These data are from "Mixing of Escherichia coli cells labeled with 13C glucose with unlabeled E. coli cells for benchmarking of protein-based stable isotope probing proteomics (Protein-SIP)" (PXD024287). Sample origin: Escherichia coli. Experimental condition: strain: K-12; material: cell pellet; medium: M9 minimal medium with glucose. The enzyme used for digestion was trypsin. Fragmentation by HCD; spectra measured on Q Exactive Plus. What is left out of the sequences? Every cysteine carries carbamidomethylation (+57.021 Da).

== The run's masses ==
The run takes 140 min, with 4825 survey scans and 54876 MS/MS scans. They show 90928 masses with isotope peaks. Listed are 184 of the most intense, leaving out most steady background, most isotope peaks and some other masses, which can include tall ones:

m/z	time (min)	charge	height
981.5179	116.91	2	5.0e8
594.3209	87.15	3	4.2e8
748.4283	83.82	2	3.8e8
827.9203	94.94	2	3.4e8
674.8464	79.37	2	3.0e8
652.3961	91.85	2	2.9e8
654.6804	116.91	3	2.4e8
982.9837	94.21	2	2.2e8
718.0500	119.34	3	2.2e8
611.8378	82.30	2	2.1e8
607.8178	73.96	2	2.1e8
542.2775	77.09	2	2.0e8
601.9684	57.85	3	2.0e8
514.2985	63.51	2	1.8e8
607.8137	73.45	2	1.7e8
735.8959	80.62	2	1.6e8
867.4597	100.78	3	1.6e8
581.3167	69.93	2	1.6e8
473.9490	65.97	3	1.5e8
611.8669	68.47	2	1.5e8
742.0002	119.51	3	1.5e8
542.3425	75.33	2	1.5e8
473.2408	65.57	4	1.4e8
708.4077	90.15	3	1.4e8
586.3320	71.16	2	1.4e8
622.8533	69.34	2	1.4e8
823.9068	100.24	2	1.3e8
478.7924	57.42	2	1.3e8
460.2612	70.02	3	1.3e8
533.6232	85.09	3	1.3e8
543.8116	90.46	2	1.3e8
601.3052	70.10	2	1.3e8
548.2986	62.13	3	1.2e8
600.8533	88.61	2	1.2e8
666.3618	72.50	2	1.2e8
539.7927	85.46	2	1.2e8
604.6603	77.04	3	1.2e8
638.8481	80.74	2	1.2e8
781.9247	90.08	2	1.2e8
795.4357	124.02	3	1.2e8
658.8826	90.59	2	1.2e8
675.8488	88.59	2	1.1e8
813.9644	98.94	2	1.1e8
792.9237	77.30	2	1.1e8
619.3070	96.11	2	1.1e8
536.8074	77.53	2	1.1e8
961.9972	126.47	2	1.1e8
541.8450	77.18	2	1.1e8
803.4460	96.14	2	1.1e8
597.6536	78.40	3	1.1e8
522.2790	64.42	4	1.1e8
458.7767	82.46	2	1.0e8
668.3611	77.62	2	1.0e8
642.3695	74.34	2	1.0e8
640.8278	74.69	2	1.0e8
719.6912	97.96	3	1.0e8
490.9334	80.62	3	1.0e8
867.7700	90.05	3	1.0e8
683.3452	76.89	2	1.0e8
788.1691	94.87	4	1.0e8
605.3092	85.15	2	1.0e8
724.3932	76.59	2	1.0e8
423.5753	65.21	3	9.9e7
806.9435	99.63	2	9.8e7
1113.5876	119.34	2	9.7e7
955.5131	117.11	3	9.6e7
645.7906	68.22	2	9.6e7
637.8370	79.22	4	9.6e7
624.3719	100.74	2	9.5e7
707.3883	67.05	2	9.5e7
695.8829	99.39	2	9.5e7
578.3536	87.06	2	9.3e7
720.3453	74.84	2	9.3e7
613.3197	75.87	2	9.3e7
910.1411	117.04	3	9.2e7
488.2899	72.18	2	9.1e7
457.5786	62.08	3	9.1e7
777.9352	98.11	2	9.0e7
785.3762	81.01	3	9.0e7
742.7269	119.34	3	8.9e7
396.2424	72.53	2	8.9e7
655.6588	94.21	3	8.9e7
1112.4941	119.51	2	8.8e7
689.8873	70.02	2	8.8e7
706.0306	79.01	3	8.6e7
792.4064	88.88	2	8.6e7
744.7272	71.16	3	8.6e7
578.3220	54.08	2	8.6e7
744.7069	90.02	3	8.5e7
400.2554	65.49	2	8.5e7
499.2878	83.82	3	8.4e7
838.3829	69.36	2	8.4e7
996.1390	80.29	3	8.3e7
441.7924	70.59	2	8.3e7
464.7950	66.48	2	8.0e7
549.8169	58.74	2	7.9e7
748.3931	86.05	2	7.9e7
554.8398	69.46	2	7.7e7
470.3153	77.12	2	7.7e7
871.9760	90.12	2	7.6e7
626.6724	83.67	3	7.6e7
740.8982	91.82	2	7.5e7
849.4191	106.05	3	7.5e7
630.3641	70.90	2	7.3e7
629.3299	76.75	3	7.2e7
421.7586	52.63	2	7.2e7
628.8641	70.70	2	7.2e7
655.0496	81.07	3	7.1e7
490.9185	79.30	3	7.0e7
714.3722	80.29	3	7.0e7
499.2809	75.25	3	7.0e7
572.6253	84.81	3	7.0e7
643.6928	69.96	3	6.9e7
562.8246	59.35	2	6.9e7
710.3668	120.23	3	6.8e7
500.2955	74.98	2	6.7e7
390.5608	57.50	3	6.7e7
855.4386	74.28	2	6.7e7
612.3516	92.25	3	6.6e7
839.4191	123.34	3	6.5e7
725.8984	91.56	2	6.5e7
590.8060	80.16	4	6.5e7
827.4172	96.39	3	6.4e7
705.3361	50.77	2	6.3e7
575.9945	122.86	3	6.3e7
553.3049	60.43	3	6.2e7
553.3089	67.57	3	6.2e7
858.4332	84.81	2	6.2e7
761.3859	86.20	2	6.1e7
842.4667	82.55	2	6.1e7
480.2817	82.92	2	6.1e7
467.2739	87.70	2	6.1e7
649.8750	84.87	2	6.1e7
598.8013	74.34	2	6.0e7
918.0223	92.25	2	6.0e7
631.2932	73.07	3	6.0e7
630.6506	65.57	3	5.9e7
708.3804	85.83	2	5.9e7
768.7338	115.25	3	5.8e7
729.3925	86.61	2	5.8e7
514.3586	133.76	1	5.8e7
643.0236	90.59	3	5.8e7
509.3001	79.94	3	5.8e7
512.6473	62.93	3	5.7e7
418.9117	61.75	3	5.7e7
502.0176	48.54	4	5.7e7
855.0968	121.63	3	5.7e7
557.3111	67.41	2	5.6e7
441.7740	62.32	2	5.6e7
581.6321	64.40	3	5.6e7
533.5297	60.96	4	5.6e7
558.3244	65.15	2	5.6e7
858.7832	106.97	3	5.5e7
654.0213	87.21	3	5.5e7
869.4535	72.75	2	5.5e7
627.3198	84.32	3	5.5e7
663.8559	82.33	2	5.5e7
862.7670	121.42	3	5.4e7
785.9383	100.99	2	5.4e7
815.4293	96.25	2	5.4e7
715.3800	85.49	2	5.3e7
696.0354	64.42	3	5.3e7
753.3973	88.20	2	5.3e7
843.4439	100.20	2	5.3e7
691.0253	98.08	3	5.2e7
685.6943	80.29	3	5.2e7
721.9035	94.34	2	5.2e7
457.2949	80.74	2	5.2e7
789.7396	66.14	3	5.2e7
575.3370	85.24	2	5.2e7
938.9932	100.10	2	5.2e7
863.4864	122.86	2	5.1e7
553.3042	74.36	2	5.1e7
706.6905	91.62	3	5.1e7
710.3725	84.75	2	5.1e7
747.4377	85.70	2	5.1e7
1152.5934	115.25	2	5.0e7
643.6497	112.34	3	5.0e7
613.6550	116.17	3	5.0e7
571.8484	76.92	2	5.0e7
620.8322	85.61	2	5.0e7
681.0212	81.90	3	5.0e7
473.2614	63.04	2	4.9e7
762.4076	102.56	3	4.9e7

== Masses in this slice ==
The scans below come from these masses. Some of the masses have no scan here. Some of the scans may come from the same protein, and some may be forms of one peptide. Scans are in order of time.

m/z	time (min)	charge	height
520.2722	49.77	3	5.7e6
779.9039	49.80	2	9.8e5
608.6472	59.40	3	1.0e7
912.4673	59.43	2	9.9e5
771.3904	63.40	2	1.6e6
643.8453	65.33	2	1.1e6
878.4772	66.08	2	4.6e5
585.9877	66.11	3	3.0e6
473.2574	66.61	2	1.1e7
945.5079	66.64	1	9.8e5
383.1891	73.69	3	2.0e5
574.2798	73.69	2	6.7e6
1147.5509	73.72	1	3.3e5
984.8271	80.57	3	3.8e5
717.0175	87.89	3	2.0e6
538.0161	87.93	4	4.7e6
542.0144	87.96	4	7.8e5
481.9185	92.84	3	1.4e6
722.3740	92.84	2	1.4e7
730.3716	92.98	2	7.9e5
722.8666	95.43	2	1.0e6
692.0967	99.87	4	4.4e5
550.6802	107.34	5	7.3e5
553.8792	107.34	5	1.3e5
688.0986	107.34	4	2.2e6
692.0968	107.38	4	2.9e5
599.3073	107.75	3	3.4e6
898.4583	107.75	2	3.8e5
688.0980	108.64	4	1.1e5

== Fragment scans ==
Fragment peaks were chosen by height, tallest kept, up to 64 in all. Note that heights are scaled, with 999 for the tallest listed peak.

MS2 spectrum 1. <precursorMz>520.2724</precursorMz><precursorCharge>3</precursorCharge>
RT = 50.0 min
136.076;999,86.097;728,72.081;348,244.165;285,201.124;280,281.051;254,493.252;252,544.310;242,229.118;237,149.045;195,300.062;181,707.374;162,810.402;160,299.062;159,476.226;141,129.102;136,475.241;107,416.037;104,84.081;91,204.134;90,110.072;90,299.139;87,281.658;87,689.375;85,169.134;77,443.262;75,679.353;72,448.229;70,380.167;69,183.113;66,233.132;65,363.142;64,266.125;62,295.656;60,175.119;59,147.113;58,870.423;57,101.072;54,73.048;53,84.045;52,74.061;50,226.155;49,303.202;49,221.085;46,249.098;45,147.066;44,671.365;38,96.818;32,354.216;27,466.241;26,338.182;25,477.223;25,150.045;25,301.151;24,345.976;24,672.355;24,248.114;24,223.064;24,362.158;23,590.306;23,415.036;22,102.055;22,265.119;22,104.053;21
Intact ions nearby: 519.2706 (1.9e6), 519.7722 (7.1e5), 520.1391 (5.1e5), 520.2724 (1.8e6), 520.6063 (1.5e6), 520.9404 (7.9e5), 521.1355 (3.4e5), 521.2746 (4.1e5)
Proposed peptides:
1. QHNIPVYYTAQPK - near certain, 99%
From: Enterobactin synthase component B (entB, P0ADI5)
Peak labels: 136.076 = immonium Y; 86.097 = immonium L/I; 72.081 = immonium V; 244.165 = y2+; 493.252 = b4+; 544.310 = y5+; 707.374 = y6+; 476.226 = b4-NH3+; 129.102 = y1-H2O+; 475.241 = b4-H2O+; 84.081 = immonium K-NH3; 110.072 = immonium H; 689.375 = b6+; 443.262 = y4+; 380.167 = b3+; 363.142 = b3-NH3+; 266.125 = b2+; 295.656 = b5++; 147.113 = y1+; 101.072 = a1+; 84.045 = immonium Q-NH3; 74.061 = y1++; 226.155 = y2-H2O+; 249.098 = b2-NH3+; 671.365 = b6-H2O+; 354.216 = y3-H2O+; 301.151 = internal TAQ; 248.114 = b2-H2O+; 362.158 = b3-H2O+; 590.306 = b5+; 265.119 = internal YT

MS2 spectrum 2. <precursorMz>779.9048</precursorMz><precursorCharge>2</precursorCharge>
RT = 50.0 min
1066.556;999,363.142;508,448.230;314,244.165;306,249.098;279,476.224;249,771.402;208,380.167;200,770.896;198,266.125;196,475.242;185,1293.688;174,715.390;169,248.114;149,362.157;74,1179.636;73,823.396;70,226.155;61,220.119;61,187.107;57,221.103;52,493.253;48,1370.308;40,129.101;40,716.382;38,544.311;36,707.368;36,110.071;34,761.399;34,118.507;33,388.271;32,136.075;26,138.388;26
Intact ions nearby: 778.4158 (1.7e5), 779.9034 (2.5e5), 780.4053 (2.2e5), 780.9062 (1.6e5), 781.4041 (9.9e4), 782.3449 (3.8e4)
Same neutral mass as scan 1, in a different charge state and at about the same time. The peaks in common include scan 1's b2+, b3+, b4+, y2+, y5+ and y6+.
Proposed peptides:
1. QHNIPVYYTAQPK - near certain, 99%
From: Enterobactin synthase component B (entB, P0ADI5)
Peak labels: 1066.556 = y9+; 363.142 = b3-NH3+; 244.165 = y2+; 249.098 = b2-NH3+; 476.224 = b4-NH3+; 771.402 = prec-NH3++; 380.167 = b3+; 770.896 = prec-H2O++; 266.125 = b2+; 475.242 = b4-H2O+; 1293.688 = y11+; 248.114 = b2-H2O+; 362.157 = b3-H2O+; 1179.636 = y10+; 226.155 = y2-H2O+; 493.253 = b4+; 129.101 = y1-H2O+; 544.311 = y5+; 707.368 = y6+; 110.071 = immonium H; 136.075 = immonium Y

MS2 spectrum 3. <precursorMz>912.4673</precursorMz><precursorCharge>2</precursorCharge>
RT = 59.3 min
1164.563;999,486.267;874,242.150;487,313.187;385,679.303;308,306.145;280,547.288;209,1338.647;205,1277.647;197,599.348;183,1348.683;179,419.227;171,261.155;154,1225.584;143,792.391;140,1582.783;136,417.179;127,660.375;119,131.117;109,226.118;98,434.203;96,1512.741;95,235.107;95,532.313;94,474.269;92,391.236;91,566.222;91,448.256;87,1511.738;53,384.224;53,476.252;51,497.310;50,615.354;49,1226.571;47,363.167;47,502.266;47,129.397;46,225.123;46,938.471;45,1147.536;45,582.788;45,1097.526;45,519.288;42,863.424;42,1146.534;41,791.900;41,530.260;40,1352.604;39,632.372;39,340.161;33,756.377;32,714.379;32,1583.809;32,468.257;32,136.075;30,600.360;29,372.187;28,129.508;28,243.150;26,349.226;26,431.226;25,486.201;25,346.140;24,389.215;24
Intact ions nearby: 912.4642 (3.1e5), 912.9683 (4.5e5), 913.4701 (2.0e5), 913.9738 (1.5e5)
Proposed peptides:
1. LQAYALPESHDIPQNK - near certain, 99%
From: Enterobactin synthase component B (entB, P0ADI5)
Peak labels: 1164.563 = y10+; 486.267 = y4+; 242.150 = b2+; 313.187 = b3+; 679.303 = internal PESHDI; 306.145 = internal AYA; 547.288 = b5+; 1277.647 = y11+; 599.348 = y5+; 1348.683 = y12+; 419.227 = internal AYAL; 261.155 = y2+; 1225.584 = b11+; 1582.783 = y14+; 660.375 = b6+; 226.118 = internal PQ; 434.203 = internal QAYA; 1512.741 = y13+ isotope; 235.107 = internal AY; 566.222 = internal PESHD; 448.256 = a4+; 1511.738 = y13+; 476.252 = b4+; 363.167 = internal QAY; 225.123 = b2-NH3+; 938.471 = y8+; 1147.536 = y10-NH3+; 582.788 = y10++; 519.288 = a5+; 791.900 = y14++; 530.260 = b5-NH3+; 340.161 = internal PQN; 756.377 = y13++; 714.379 = y6+; 468.257 = y4-H2O+; 136.075 = immonium Y; 372.187 = y3-NH3+; 389.215 = y3+

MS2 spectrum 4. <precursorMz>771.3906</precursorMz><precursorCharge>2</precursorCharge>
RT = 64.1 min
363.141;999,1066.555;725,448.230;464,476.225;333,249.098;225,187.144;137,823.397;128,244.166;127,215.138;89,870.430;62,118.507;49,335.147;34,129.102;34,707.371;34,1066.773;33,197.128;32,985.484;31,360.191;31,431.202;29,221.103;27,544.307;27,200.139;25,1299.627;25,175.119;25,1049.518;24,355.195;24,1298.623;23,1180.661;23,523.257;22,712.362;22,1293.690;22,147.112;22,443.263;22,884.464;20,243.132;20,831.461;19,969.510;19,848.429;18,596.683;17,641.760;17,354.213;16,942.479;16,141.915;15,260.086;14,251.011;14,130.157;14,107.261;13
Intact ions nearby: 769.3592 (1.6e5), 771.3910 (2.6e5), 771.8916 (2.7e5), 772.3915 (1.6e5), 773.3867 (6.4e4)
Compared with scan 2, the neutral mass is about 17.03 Da lighter. Shared peaks include that scan's y2+, y5+, y6+, y9+ and y11+. Moved by the same mass: that scan's b2+ to 249.098, b3+ to 363.141, b4+ to 476.225.
Proposed peptides:
1. [Gln->pyro-Glu]-QHNIPVYYTAQPK - near certain, 99%
From: Enterobactin synthase component B (entB, P0ADI5)
Peak labels: 363.141 = b3+; 1066.555 = y9+; 448.230 = a4+; 476.225 = b4+; 249.098 = b2+; 244.166 = y2+; 870.430 = y7+; 335.147 = a3+; 129.102 = y1-H2O+; 707.371 = y6+; 197.128 = internal PV; 360.191 = internal PVY; 221.103 = a2+; 544.307 = y5+; 1299.627 = b11+ isotope; 1049.518 = y9-NH3+; 355.195 = y3-NH3+; 1298.623 = b11+; 523.257 = internal PVYY; 1293.690 = y11+; 147.112 = y1+; 443.263 = y4+; 969.510 = y8+; 354.213 = y3-H2O+

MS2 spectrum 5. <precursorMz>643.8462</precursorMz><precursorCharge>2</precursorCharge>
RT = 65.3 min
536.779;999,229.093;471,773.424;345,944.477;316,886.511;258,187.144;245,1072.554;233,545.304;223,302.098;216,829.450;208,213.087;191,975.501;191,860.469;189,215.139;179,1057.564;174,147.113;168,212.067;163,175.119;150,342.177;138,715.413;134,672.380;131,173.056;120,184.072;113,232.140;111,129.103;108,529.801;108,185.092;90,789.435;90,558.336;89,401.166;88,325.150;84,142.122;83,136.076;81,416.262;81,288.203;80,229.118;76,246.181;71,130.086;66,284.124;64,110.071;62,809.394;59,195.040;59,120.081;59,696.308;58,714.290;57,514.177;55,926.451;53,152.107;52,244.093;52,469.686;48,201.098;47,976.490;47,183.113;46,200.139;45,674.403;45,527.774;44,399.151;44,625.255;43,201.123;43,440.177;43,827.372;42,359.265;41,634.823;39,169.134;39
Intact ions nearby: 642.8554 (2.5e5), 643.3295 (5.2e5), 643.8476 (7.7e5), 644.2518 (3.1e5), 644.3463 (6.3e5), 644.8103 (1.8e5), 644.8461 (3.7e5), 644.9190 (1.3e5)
Proposed peptides:
1. LTPDADDTVLVK - near certain, 99%
From: Enterobactin synthase component B (entB, P0ADI5)
Peak labels: 536.779 = y10++; 187.144 = a2+; 1072.554 = y10+; 302.098 = internal DAD; 975.501 = y9+; 860.469 = y8+; 215.139 = b2+; 147.113 = y1+; 129.103 = y1-H2O+; 789.435 = y7+; 246.181 = y2+; 130.086 = y1-NH3+; 284.124 = internal PDA; 514.177 = internal PDADD; 674.403 = y6+; 527.774 = y10-H2O++; 399.151 = internal PDAD; 359.265 = y3+

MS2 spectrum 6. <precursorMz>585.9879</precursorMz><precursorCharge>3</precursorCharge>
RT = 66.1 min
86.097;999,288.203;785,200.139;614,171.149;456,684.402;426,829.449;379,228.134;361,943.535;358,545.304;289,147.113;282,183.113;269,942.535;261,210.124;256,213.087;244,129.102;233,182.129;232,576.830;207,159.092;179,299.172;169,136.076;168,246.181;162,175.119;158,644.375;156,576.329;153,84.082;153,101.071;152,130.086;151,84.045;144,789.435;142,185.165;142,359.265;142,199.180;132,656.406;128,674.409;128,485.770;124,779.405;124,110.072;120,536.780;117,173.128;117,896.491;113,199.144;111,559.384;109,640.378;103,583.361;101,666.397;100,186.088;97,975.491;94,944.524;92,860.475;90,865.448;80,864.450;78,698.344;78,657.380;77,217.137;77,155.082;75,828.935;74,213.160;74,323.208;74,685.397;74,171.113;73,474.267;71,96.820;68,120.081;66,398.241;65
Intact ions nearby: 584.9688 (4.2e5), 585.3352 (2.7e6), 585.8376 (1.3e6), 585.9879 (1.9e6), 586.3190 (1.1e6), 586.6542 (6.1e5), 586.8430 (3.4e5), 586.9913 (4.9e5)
Compared with scan 5, the neutral mass is about 469.26 Da heavier. Recurring here: that scan's y1+, y2+, y3+, y6+, y7+, y8+, y9+ and y10++. Shifted by that mass: that scan's b2+ to 684.402 (b6+ here).
Proposed peptides:
1. VVDRLTPDADDTVLVK - near certain, 99%
From: Enterobactin synthase component B (entB, P0ADI5)
Peak labels: 86.097 = immonium L/I; 171.149 = a2+; 684.402 = b6+; 147.113 = y1+; 129.102 = y1-H2O+; 246.181 = y2+; 84.082 = immonium K-NH3; 130.086 = y1-NH3+; 789.435 = y7+; 359.265 = y3+; 656.406 = y6-H2O+; 674.409 = y6+; 779.405 = y14++; 536.780 = y10++; 896.491 = b8+; 199.144 = b2+; 559.384 = y5+; 583.361 = b5+; 666.397 = b6-H2O+; 975.491 = y9+; 860.475 = y8+; 657.380 = y6-NH3+; 828.935 = y15++
Likely co-fragmented peptide: QVIGQVAADLR (2+), giving 175.119 = y1+; 228.134 = b2+; 288.203 = y2+; 398.241 = b4+; 474.267 = y4+; 545.304 = y5+; 644.375 = y6+; 829.449 = y8+; 942.535 = y9+

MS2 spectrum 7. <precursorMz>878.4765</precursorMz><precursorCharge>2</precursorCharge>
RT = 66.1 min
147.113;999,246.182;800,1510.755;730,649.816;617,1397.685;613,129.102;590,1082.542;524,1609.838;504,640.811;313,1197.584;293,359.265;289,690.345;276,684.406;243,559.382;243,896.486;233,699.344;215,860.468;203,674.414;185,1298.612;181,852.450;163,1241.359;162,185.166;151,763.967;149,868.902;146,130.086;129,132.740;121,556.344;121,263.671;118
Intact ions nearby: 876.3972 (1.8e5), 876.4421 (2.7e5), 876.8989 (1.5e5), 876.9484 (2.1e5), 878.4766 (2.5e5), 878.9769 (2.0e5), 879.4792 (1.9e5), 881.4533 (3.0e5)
Same neutral mass as scan 6, at another charge and at about the same time. The peaks in common include scan 6's b6+, b8+, y1+, y2+, y3+, y5+, y6+ and y8+.
Proposed peptides:
1. VVDRLTPDADDTVLVK - near certain, 99%
From: Enterobactin synthase component B (entB, P0ADI5)
Peak labels: 147.113 = y1+; 246.182 = y2+; 1510.755 = b14+; 649.816 = b12++; 1397.685 = b13+; 129.102 = y1-H2O+; 1082.542 = b10+; 1609.838 = b15+; 640.811 = b12-H2O++; 1197.584 = b11+; 359.265 = y3+; 690.345 = b13-H2O++; 684.406 = b6+; 559.382 = y5+; 896.486 = b8+; 699.344 = b13++; 860.468 = y8+; 674.414 = y6+; 1298.612 = b12+; 130.086 = y1-NH3+

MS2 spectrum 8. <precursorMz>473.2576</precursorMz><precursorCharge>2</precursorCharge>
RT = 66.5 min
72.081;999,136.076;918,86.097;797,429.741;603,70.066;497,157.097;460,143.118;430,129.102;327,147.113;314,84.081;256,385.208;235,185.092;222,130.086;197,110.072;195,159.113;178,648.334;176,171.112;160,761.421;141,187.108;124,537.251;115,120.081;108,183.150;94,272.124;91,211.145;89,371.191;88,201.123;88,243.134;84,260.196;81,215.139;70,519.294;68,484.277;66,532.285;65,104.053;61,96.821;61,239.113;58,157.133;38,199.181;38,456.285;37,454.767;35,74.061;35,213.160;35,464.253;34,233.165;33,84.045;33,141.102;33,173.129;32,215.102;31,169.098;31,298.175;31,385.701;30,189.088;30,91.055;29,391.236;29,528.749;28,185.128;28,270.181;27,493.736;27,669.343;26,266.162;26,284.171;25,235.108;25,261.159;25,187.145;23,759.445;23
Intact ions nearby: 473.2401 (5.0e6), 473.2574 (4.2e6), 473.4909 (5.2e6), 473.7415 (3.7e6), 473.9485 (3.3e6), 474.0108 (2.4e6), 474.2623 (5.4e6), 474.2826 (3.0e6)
Proposed peptides:
1. SPLEQMLK - near certain, 99%
From: Enterobactin synthase component B (entB, P0ADI5)
Peak labels: 86.097 = immonium L/I; 429.741 = y7++; 70.066 = immonium P; 157.097 = a2+; 129.102 = y1-H2O+; 147.113 = y1+; 84.081 = immonium K-NH3; 185.092 = b2+; 130.086 = y1-NH3+; 648.334 = y5+; 761.421 = y6+; 371.191 = internal LEQ; 260.196 = y2+; 519.294 = y4+; 104.053 = immonium M; 464.253 = prec-H2O++; 84.045 = immonium E-H2O; 298.175 = b3+; 391.236 = y3+; 270.181 = a3+
Likely co-fragmented peptide: LGVDVYAVSTDTHFTHK (4+), giving 171.112 = b2+; 284.171 = y2+; 385.208 = b4+; 484.277 = b5+; 532.285 = y4+; 669.343 = y5+

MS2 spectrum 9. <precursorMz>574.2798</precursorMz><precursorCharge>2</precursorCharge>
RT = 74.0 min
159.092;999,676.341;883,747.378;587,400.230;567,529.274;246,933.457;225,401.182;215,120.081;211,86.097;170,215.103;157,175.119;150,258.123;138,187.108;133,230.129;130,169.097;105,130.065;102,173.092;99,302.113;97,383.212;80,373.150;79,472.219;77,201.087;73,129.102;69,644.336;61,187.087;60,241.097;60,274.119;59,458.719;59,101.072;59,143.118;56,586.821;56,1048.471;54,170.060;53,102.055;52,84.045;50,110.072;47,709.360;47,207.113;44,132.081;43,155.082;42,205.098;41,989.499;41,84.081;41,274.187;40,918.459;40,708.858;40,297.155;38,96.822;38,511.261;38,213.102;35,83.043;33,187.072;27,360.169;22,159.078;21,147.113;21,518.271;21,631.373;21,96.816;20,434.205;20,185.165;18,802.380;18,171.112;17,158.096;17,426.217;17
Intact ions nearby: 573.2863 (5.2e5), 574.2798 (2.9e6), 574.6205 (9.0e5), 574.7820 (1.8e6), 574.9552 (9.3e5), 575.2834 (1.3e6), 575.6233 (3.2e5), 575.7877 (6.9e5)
Proposed peptides:
1. VDWAFEPQR - near certain, 99%
From: Enterobactin synthase component B (entB, P0ADI5)
Peak labels: 159.092 = immonium W; 676.341 = y5+; 747.378 = y6+; 400.230 = y3+; 529.274 = y4+; 933.457 = y7+; 401.182 = b3+; 120.081 = immonium F; 215.103 = b2+; 175.119 = y1+; 258.123 = internal WA; 187.108 = a2+; 230.129 = internal WA-CO; 302.113 = internal DW; 373.150 = internal DWA; 472.219 = b4+; 274.119 = internal DW-CO; 458.719 = y7-NH3++; 101.072 = immonium Q; 102.055 = immonium E; 84.045 = immonium E-H2O; 511.261 = y4-H2O+

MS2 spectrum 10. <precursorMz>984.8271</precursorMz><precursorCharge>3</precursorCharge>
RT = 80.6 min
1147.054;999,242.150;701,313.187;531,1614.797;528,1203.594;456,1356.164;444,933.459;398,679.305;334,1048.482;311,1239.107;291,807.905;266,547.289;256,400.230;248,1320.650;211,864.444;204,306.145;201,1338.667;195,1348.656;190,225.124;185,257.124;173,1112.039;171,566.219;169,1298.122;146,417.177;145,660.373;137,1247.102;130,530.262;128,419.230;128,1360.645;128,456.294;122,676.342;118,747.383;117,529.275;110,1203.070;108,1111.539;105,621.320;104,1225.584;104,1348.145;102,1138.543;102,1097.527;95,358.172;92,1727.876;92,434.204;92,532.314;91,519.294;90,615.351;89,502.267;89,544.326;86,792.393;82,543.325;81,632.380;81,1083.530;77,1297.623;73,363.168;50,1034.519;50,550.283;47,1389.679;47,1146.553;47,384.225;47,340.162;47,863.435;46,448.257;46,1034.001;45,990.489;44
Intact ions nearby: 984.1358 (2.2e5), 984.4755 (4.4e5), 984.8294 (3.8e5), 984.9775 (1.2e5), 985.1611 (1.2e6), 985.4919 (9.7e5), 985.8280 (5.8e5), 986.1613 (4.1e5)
Against scan 3, the neutral mass is about 1128.54 Da heavier. Shared peaks include scan 3's b2+, b3+, b5+, b6+ and b11+. Moved by the same mass, divided by the ion's charge: that scan's y2+ to 1389.679 (y11+ here), y4+ to 1614.797 (y13+ here), y5+ to 1727.876 (y14+ here), y10++ to 1147.054 (y19++ here), y13++ to 1320.650 (y22++ here).
Proposed peptides:
1. LQAYALPESHDIPQNKVDWAFEPQR - near certain, 99%
From: Enterobactin synthase component B (entB, P0ADI5)
Peak labels: 1147.054 = y19++; 242.150 = b2+; 313.187 = b3+; 1614.797 = y13+; 1203.594 = y20++; 1356.164 = y23++; 933.459 = y7+; 679.305 = internal PESHDI; 1048.482 = y8+; 1239.107 = y21++; 807.905 = y13++; 547.289 = b5+; 400.230 = y3+; 1320.650 = y22++; 864.444 = y14++; 306.145 = internal AYA; 1338.667 = b12+; 225.124 = b2-NH3+; 566.219 = internal PESHD; 660.373 = b6+; 530.262 = b5-NH3+; 419.230 = internal AYAL; 676.342 = y5+; 747.383 = y6+; 529.275 = y4+; 1225.584 = b11+; 1138.543 = y19-NH3++; 1727.876 = y14+; 434.204 = internal QAYA; 519.294 = a5+; 632.380 = a6+; 363.168 = internal QAY; 1389.679 = y11+; 340.162 = internal PQN; 1034.001 = y17++; 990.489 = y16++

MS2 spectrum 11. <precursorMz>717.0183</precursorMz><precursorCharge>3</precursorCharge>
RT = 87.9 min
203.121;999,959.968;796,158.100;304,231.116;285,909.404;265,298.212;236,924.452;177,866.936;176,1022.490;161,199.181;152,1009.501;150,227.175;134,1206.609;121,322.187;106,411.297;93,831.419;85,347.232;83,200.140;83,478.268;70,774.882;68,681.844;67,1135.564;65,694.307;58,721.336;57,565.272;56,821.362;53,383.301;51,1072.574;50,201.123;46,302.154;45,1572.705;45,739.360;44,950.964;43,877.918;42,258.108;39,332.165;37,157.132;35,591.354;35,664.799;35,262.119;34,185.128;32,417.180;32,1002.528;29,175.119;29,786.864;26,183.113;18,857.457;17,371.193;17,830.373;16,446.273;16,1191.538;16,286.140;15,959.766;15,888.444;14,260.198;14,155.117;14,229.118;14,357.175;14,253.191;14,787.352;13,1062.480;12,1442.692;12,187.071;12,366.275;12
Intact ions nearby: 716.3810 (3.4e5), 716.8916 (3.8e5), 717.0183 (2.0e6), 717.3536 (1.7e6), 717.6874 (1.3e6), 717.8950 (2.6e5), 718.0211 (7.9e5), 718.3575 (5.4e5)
Proposed peptides:
1. MVADALADFSRDEHLMSLK - near certain, 99%
From: Enterobactin synthase component B (entB, P0ADI5)
Peak labels: 203.121 = a2+; 959.968 = y17++; 231.116 = b2+; 924.452 = y16++; 866.936 = y15++; 1009.501 = y18++; 831.419 = y14++; 347.232 = y3+; 478.268 = y4+; 774.882 = y13++; 681.844 = y11++; 201.123 = internal SL; 302.154 = b3+; 739.360 = y12++; 950.964 = y17-H2O++; 258.108 = internal ADA; 332.165 = internal LMS; 157.132 = internal AL-CO; 591.354 = y5+; 185.128 = internal AL; 417.180 = b4+; 183.113 = internal SL-H2O; 857.457 = y7+; 371.193 = internal ADAL; 286.140 = internal VAD; 260.198 = y2+; 357.175 = internal VADA; 187.071 = internal AD

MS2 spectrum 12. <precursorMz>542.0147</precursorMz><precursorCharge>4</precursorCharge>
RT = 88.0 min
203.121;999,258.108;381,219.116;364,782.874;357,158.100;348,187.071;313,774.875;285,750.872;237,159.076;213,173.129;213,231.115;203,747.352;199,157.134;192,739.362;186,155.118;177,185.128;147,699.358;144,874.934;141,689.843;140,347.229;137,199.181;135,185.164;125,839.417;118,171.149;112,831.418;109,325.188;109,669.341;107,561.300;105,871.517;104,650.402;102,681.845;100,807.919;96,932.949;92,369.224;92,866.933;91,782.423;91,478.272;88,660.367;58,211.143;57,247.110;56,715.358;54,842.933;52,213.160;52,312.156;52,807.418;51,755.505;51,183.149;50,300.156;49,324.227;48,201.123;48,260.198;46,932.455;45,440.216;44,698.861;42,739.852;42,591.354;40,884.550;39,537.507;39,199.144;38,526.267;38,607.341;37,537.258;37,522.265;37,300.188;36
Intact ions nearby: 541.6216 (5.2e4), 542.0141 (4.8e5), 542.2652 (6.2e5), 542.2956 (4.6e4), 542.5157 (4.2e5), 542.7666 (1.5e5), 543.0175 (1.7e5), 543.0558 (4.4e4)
Proposed peptides:
1. MVADALADFSRDEHLM[Oxidation]SLK - toss-up, 45%
2. MVADALADFSRDEH[Oxidation]LMSLK - long shot, 25%
3. M[Oxidation]VADALADFSRDEHLMSLK - long shot, 25%
The fragments leave the site open.
From: Enterobactin synthase component B (entB, P0ADI5)
Peak labels (first sequence): 203.121 = a2+; 258.108 = internal ADA; 782.874 = y13++; 750.872 = y13-CH4SO++; 231.115 = b2+; 747.352 = y12++; 874.934 = y15++; 689.843 = y11++; 347.229 = y3+; 839.417 = y14++; 807.919 = y14-CH4SO++ isotope; 932.949 = y16++ isotope; 715.358 = y12-CH4SO++; 842.933 = y15-CH4SO++; 807.418 = y14-CH4SO++; 300.156 = internal DAL; 260.198 = y2+; 932.455 = y16++; 537.507 = prec-H2O++++; 607.341 = y5+

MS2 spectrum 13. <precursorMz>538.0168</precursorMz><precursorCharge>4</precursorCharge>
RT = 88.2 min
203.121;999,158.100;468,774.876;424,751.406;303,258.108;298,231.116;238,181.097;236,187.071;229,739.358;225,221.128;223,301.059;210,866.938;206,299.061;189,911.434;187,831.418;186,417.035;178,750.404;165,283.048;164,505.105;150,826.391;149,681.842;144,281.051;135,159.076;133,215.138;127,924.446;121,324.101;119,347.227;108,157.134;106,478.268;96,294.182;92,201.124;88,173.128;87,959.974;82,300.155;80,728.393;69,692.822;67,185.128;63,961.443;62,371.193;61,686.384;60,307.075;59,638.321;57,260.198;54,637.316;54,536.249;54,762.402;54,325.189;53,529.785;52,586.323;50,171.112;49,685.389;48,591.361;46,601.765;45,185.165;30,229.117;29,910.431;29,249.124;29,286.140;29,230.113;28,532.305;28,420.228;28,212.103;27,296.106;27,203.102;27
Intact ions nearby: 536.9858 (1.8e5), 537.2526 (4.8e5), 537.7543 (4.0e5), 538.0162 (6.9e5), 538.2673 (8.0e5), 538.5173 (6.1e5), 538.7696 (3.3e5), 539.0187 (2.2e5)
The same neutral mass as scan 11, in a different charge state and at about the same time. Shared peaks include scan 11's y5+, y11++, y12++, y13++, y14++, y15++, y16++ and y17++.
Proposed peptides:
1. MVADALADFSRDEHLMSLK - near certain, 99%
From: Enterobactin synthase component B (entB, P0ADI5)
Peak labels: 203.121 = a2+; 774.876 = y13++; 258.108 = internal ADA; 231.116 = b2+; 739.358 = y12++; 866.938 = y15++; 831.418 = y14++; 681.842 = y11++; 924.446 = y16++; 347.227 = y3+; 478.268 = y4+; 959.974 = y17++; 300.155 = internal DAL; 371.193 = internal ADAL; 260.198 = y2+; 591.361 = y5+; 286.140 = internal VAD; 420.228 = y7-H2O++

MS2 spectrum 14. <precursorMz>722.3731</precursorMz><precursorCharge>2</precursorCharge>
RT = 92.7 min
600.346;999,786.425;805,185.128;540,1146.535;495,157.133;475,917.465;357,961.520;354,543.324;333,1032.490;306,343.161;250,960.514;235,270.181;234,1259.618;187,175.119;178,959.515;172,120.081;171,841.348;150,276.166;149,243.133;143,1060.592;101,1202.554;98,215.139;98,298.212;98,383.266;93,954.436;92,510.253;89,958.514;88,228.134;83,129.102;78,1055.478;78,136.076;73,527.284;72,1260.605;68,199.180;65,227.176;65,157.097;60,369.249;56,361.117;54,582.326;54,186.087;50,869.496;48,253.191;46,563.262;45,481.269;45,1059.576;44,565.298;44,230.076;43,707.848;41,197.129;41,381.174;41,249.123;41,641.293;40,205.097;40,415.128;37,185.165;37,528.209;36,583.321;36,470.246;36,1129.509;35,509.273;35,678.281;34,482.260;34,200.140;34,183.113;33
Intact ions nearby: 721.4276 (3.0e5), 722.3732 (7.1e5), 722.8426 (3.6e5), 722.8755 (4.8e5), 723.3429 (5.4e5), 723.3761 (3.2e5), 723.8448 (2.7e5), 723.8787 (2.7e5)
Proposed peptides:
1. ALLNDMWGPGLTR - near certain, 99%
From: Enterobactin synthase component B (entB, P0ADI5)
Peak labels: 600.346 = y6+; 786.425 = y7+; 185.128 = b2+; 1146.535 = y10+; 157.133 = a2+; 917.465 = y8+; 543.324 = y5+; 1032.490 = y9+; 343.161 = internal LND; 1259.618 = y11+; 175.119 = y1+; 276.166 = y2+; 215.139 = internal LT; 298.212 = b3+; 510.253 = b5-NH3+; 228.134 = internal LN; 527.284 = b5+; 199.180 = internal LL-CO; 227.176 = internal LL; 361.117 = internal NDM; 230.076 = internal ND; 197.129 = internal LT-H2O; 641.293 = b6-NH3+; 583.321 = y6-NH3+; 1129.509 = y10-NH3+; 509.273 = b5-H2O+; 200.140 = internal LN-CO
Likely co-fragmented peptide: IEFTLYDCLDR (2+), giving 243.133 = b2+; 563.262 = y4+; 841.348 = y6+; 954.436 = y7+; 1055.478 = y8+; 1202.554 = y9+

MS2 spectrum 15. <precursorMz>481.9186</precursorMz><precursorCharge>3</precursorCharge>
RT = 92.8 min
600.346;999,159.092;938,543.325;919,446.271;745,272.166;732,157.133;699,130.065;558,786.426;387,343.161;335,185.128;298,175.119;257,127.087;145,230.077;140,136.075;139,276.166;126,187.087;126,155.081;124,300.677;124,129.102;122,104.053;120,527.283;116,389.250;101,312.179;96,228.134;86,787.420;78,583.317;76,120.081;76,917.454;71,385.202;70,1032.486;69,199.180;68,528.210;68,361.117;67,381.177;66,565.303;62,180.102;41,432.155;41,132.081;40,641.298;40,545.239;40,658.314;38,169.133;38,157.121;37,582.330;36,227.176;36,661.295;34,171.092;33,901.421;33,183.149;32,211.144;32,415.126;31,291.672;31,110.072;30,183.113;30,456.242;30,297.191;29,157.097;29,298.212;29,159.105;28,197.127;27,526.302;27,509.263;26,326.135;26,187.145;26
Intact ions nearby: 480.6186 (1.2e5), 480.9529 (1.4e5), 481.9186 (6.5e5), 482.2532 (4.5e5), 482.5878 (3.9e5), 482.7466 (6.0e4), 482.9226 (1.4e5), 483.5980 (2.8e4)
Same neutral mass as scan 14, in a different charge state and at about the same time. Recurring here: that scan's b3+, b5+, y1+, y2+, y5+, y6+, y7+ and y9+.
Proposed peptides:
1. ALLNDMWGPGLTR - near certain, 99%
From: Enterobactin synthase component B (entB, P0ADI5)
Peak labels: 600.346 = y6+; 159.092 = immonium W; 543.325 = y5+; 446.271 = y4+; 272.166 = y5++; 157.133 = a2+; 786.426 = y7+; 343.161 = internal LND; 185.128 = b2+; 175.119 = y1+; 127.087 = internal GP-CO; 230.077 = internal ND; 276.166 = y2+; 155.081 = internal GP; 300.677 = y6++; 104.053 = immonium M; 527.283 = b5+; 389.250 = y3+; 228.134 = internal LN; 583.317 = y6-NH3+; 385.202 = y7-NH3++; 1032.486 = y9+; 199.180 = internal LL-CO; 361.117 = internal NDM; 641.298 = b6-NH3+; 582.330 = y6-H2O+; 227.176 = internal LL; 901.421 = b8+; 291.672 = y6-H2O++; 456.242 = internal LLND; 298.212 = b3+; 526.302 = y5-NH3+

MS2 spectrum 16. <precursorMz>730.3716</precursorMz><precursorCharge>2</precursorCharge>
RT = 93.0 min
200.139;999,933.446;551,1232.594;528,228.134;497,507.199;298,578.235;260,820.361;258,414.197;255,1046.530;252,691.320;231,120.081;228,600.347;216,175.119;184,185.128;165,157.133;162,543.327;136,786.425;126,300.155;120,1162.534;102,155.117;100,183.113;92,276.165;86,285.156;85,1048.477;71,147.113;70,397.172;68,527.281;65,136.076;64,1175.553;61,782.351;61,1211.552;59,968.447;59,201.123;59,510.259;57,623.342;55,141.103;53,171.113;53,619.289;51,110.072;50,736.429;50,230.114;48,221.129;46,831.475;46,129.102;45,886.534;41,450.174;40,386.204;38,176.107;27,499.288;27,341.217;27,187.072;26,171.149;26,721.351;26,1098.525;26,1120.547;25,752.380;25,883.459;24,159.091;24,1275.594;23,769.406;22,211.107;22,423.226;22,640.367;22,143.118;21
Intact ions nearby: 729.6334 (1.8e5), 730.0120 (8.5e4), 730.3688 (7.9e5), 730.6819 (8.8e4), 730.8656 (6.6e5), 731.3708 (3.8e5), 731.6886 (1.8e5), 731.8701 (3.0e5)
Compared with scan 15, this peptide measures about 15.99 Da heavier. Shared peaks include that scan's b2+, b5+, y1+, y2+, y5+, y6+ and y7+. Shifted by that mass: that scan's y9+ to 1048.477.
Proposed peptides:
1. ALLNDM[Oxidation]WGPGLTR - near certain, 99%
From: Enterobactin synthase component B (entB, P0ADI5)
Peak labels: 933.446 = y8+; 600.347 = y6+; 175.119 = y1+; 185.128 = b2+; 157.133 = a2+; 543.327 = y5+; 786.425 = y7+; 1162.534 = y10+; 276.165 = y2+; 1048.477 = y9+; 527.281 = b5+; 510.259 = b5-NH3+; 499.288 = a5+; 341.217 = internal LLN; 1098.525 = y10-CH4SO+; 159.091 = immonium W; 1275.594 = y11+; 769.406 = y7-NH3+
Likely co-fragmented peptide: NIGEILELAGCDR (2+), giving 228.134 = b2+; 285.156 = b3+; 414.197 = b4+; 450.174 = y3+; 507.199 = y4+; 578.235 = y5+; 640.367 = b6+; 691.320 = y6+; 820.361 = y7+; 1046.530 = y9+; 1232.594 = y11+

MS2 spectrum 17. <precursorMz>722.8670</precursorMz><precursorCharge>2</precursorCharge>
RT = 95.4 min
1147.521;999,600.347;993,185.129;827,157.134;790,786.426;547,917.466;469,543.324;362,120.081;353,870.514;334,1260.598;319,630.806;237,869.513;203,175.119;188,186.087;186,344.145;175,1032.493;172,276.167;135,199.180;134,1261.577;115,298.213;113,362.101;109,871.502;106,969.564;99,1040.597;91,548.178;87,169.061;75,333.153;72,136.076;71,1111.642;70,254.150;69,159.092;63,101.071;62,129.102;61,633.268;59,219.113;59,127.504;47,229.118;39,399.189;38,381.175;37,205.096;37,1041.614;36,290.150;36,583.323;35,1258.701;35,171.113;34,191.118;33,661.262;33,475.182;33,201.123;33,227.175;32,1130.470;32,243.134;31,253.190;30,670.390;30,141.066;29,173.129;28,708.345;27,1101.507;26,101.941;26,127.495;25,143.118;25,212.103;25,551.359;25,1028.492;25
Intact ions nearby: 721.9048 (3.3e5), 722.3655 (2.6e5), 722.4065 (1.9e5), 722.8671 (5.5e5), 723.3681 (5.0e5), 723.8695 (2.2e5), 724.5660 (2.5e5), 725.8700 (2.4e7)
Relative to scan 15, this peptide measures about 0.99 Da heavier. Recurring here: scan 15's b2+, b3+, y1+, y2+, y5+, y6+, y7+ and y9+.
Proposed peptides:
1. ALLN[Deamidated]DMWGPGLTR - near certain, 99%
From: Enterobactin synthase component B (entB, P0ADI5)
Peak labels: 1147.521 = y10+; 600.347 = y6+; 185.129 = b2+; 157.134 = a2+; 786.426 = y7+; 917.466 = y8+; 543.324 = y5+; 1260.598 = y11+; 630.806 = y11++; 175.119 = y1+; 344.145 = internal LN[Deamidated]D; 1032.493 = y9+; 276.167 = y2+; 199.180 = internal LL-CO; 298.213 = b3+; 362.101 = internal N[Deamidated]DM; 548.178 = internal N[Deamidated]DMW; 159.092 = immonium W; 229.118 = internal LN[Deamidated]; 583.323 = y6-NH3+; 171.113 = internal GL; 201.123 = internal LN[Deamidated]-CO; 227.175 = internal LL; 143.118 = internal GL-CO; 212.103 = internal GPG

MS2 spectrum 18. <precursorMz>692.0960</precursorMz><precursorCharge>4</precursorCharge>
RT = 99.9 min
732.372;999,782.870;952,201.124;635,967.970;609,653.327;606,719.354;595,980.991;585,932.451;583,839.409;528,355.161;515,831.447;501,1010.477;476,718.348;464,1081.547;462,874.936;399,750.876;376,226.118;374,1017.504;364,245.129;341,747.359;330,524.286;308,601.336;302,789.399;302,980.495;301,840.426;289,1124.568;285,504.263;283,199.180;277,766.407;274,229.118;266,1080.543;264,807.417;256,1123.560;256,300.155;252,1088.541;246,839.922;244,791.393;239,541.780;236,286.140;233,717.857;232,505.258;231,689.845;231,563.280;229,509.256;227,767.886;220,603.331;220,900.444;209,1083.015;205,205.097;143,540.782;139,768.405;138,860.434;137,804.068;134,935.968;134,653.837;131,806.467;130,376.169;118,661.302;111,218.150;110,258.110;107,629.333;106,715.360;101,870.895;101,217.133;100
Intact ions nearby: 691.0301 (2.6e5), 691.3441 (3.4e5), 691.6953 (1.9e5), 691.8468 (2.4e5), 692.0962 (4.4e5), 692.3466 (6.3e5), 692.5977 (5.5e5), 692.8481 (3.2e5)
Proposed peptides:
1. DIKPFMVADALADFSRDEHLM[Oxidation]SLK - very likely, 90%
From: Enterobactin synthase component B (entB, P0ADI5)
Peak labels: 732.372 = b6+; 782.870 = y13++; 201.124 = a2+; 967.970 = y17++; 932.451 = y16++; 839.409 = y14++; 831.447 = b7+; 874.936 = y15++; 750.876 = y13-CH4SO++; 1017.504 = b9+; 747.359 = y12++; 601.336 = b5+; 504.263 = internal KPFM; 229.118 = b2+; 807.417 = y14-CH4SO++; 300.155 = internal DAL; 1088.541 = b10+; 286.140 = internal VAD; 689.845 = y11++; 509.256 = b9++; 767.886 = b14++; 900.444 = y16-CH4SO++; 1083.015 = y19++; 935.968 = y17-CH4SO++; 376.169 = internal PFM; 661.302 = internal PFMVAD; 258.110 = internal ADA; 715.360 = b6-NH3+

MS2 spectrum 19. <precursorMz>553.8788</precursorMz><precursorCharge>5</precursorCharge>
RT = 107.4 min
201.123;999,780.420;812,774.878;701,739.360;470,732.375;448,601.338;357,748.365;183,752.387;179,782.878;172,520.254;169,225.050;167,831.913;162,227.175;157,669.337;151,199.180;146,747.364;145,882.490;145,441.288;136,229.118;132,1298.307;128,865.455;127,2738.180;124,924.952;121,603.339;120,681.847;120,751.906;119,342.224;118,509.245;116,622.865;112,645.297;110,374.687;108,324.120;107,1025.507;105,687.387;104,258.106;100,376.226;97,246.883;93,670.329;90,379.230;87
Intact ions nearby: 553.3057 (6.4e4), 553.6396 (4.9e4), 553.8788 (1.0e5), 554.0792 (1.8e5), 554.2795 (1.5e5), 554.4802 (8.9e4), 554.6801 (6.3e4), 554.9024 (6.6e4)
Against scan 13, this peptide measures about 616.32 Da heavier. Recurring here: that scan's y11++, y12++ and y13++.
Proposed peptides:
1. DIKPFM[Oxidation]VADALADFSRDEHLMSLK - very likely, 85%
2. another sequence or form - long shot, 15%
From: Enterobactin synthase component B (entB, P0ADI5)
Peak labels: 201.123 = a2+; 774.878 = y13++; 739.360 = y12++; 601.338 = b5+; 748.365 = b6+; 229.118 = b2+; 681.847 = y11++; 374.687 = b6++; 258.106 = internal ADA

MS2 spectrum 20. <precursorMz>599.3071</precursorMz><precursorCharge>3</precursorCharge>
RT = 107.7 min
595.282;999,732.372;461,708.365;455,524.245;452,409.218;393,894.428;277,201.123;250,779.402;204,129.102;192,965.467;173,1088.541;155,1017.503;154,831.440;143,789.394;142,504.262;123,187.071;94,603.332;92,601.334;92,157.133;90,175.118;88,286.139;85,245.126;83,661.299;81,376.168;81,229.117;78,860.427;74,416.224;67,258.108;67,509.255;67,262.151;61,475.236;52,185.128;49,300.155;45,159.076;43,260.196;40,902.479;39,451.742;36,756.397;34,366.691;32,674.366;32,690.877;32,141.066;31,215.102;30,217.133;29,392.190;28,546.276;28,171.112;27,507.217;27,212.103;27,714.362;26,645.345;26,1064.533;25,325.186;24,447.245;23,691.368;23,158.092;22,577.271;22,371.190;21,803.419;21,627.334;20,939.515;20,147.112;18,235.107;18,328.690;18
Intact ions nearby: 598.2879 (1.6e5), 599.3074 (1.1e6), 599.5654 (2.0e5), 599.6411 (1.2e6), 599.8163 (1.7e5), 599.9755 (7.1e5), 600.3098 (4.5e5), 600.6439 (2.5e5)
Compared with scan 18, this peptide measures about 969.46 Da lighter. Recurring here: scan 18's b2+, b5+, b6+, b7+, b9+, b9++ and b10+.
Proposed peptides:
1. DIKPFMVADALADFSR - near certain, 99%
From: Enterobactin synthase component B (entB, P0ADI5)
Peak labels: 595.282 = y5+; 732.372 = b6+; 708.365 = y6+; 524.245 = y4+; 409.218 = y3+; 894.428 = y8+; 201.123 = a2+; 779.402 = y7+; 965.467 = y9+; 1088.541 = b10+; 1017.503 = b9+; 831.440 = b7+; 504.262 = internal KPFM; 187.071 = internal AD; 601.334 = b5+; 157.133 = internal AL-CO; 175.118 = y1+; 286.139 = internal VAD; 245.126 = y2-NH3+; 661.299 = internal PFMVAD; 376.168 = internal PFM; 229.117 = b2+; 416.224 = b7++; 258.108 = internal ADA; 509.255 = b9++; 262.151 = y2+; 475.236 = internal PFMV; 185.128 = internal AL; 300.155 = internal DAL; 159.076 = internal AD-CO; 902.479 = b8+; 451.742 = b8++; 366.691 = b6++; 392.190 = y3-NH3+; 546.276 = internal PFMVA; 171.112 = internal VA; 507.217 = y4-NH3+; 714.362 = b6-H2O+; 1064.533 = y10+; 158.092 = y1-NH3+; 577.271 = y5-H2O+; 371.190 = internal ADAL; 235.107 = internal FS

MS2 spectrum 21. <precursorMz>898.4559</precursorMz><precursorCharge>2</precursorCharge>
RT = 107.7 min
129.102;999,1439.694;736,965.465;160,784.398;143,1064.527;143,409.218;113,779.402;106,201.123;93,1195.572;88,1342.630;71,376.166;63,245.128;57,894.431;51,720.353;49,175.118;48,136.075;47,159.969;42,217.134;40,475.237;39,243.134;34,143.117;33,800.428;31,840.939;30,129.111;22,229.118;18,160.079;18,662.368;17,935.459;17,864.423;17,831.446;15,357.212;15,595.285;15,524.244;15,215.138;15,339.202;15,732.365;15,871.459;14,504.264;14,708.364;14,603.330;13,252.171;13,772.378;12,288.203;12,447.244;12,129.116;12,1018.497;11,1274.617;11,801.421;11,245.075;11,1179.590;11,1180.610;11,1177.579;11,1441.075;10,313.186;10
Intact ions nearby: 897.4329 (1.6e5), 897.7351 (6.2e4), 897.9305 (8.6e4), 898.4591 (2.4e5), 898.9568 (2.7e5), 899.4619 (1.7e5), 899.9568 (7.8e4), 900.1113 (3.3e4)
The same neutral mass as scan 20, in a different charge state and at about the same time. The peaks in common include that scan's y3+, y4+, y5+, y6+, y7+, y8+, y9+ and y10+.
Proposed peptides:
1. DIKPFMVADALADFSR - near certain, 99%
From: Enterobactin synthase component B (entB, P0ADI5)
Peak labels: 1439.694 = y13+; 965.465 = y9+; 784.398 = y14++; 1064.527 = y10+; 409.218 = y3+; 779.402 = y7+; 201.123 = a2+; 1195.572 = y11+; 1342.630 = y12+; 376.166 = internal PFM; 245.128 = internal PF; 894.431 = y8+; 720.353 = y13++; 175.118 = y1+; 217.134 = internal PF-CO; 475.237 = internal PFMV; 840.939 = y15++; 229.118 = b2+; 831.446 = b7+; 357.212 = b3+; 595.285 = y5+; 524.244 = y4+; 339.202 = b3-H2O+; 732.365 = b6+; 504.264 = internal KPFM; 708.364 = y6+

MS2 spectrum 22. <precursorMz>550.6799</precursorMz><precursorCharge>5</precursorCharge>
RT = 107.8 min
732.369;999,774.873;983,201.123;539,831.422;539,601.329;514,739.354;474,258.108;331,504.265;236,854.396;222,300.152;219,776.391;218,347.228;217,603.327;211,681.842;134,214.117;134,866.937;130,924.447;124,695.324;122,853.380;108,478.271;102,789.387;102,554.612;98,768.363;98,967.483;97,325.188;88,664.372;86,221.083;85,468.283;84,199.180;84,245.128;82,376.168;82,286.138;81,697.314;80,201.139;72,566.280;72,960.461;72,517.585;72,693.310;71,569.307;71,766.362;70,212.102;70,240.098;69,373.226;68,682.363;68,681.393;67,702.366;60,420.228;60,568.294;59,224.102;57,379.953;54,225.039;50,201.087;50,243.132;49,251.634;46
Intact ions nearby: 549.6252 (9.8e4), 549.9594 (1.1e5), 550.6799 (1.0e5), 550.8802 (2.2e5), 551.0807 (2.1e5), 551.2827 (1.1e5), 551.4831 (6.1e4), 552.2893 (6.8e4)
Compared with scan 18, this peptide measures about 15.99 Da lighter. The peaks in common include that scan's b5+ and b6+. Shifted by that mass, divided by the ion's charge: scan 18's y11++ to 681.842, y12++ to 739.354, y13++ to 774.873, y14++ to 831.422, y15++ to 866.937.
Proposed peptides:
1. DIKPFMVADALADFSRDEHLMSLK - very likely, 90%
From: Enterobactin synthase component B (entB, P0ADI5)
Peak labels: 732.369 = b6+; 774.873 = y13++; 201.123 = a2+; 831.422 = y14++; 601.329 = b5+; 739.354 = y12++; 258.108 = internal ADA; 504.265 = internal KPFM; 300.152 = internal DAL; 347.228 = y3+; 681.842 = y11++; 866.937 = y15++; 924.447 = y16++; 478.271 = y4+; 554.612 = y14+++; 245.128 = internal PF; 376.168 = internal PFM; 286.138 = internal VAD; 766.362 = y13-NH3++; 420.228 = y7-H2O++

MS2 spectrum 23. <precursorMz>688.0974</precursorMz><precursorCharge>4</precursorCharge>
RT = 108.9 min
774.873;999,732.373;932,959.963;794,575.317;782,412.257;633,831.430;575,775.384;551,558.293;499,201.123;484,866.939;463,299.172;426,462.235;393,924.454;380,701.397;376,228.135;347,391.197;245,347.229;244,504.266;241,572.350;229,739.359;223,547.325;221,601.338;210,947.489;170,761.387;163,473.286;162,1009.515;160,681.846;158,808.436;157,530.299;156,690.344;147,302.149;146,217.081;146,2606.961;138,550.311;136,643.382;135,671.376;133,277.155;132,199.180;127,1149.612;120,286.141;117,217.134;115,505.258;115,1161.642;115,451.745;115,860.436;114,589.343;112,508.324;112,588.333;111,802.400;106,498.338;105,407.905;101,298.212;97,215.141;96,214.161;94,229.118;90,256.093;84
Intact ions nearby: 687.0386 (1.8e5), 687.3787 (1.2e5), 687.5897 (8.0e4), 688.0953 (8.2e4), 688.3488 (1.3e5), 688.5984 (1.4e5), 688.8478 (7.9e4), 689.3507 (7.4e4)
Same neutral mass as scan 22, in a different charge state. Shared peaks include scan 22's b5+, b6+, y3+, y11++, y12++, y13++, y15++ and y16++.
Proposed peptides:
1. DIKPFMVADALADFSRDEHLMSLK - very likely, 90%
From: Enterobactin synthase component B (entB, P0ADI5)
Peak labels: 774.873 = y13++; 732.373 = b6+; 959.963 = y17++; 831.430 = b7+; 201.123 = a2+; 866.939 = y15++; 924.454 = y16++; 347.229 = y3+; 504.266 = internal KPFM; 739.359 = y12++; 601.338 = b5+; 1009.515 = y18++; 681.846 = y11++; 286.141 = internal VAD; 451.745 = b8++; 802.400 = b15-H2O++; 229.118 = b2+

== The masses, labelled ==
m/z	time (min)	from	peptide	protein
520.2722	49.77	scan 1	QHNIPVYYTAQPK	entB
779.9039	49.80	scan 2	QHNIPVYYTAQPK	entB
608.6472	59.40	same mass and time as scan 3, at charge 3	LQAYALPESHDIPQNK	entB
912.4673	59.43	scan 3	LQAYALPESHDIPQNK	entB
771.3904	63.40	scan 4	[Gln->pyro-Glu]-QHNIPVYYTAQPK	entB
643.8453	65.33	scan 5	LTPDADDTVLVK	entB
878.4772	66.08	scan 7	VVDRLTPDADDTVLVK	entB
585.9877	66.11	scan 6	VVDRLTPDADDTVLVK	entB
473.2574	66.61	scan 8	SPLEQMLK	entB
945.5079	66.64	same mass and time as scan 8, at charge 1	SPLEQMLK	entB
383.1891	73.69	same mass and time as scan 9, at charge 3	VDWAFEPQR	entB
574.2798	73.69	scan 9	VDWAFEPQR	entB
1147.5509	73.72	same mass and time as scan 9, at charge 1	VDWAFEPQR	entB
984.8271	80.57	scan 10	LQAYALPESHDIPQNKVDWAFEPQR	entB
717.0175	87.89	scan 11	MVADALADFSRDEHLMSLK	entB
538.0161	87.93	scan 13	MVADALADFSRDEHLMSLK	entB
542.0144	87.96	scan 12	MVADALADFSRDEHLM[Oxidation]SLK (site uncertain)	entB
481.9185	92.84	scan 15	ALLNDMWGPGLTR	entB
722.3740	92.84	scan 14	ALLNDMWGPGLTR	entB
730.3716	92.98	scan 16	ALLNDM[Oxidation]WGPGLTR	entB
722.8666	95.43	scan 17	ALLN[Deamidated]DMWGPGLTR	entB
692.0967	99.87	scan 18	DIKPFMVADALADFSRDEHLM[Oxidation]SLK	entB
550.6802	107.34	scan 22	DIKPFMVADALADFSRDEHLMSLK	entB
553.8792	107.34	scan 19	DIKPFM[Oxidation]VADALADFSRDEHLMSLK	entB
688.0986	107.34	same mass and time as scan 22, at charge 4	DIKPFMVADALADFSRDEHLMSLK	entB
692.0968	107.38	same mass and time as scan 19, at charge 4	DIKPFM[Oxidation]VADALADFSRDEHLMSLK	entB
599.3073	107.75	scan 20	DIKPFMVADALADFSR	entB
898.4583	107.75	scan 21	DIKPFMVADALADFSR	entB
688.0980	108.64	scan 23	DIKPFMVADALADFSRDEHLMSLK	entB

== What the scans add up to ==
- Scans 1, 2, 3, 4, 5, 6, 7, 8, 9, 10, 11, 12, 13, 14, 15, 16, 17, 18, 19, 20, 21, 22 and 23: 11 peptides of Enterobactin synthase component B (entB, P0ADI5). These scans cover residues 6-30, 69-81, 89-101, 108-123, 132-139 and 168-191 of its 285 residues.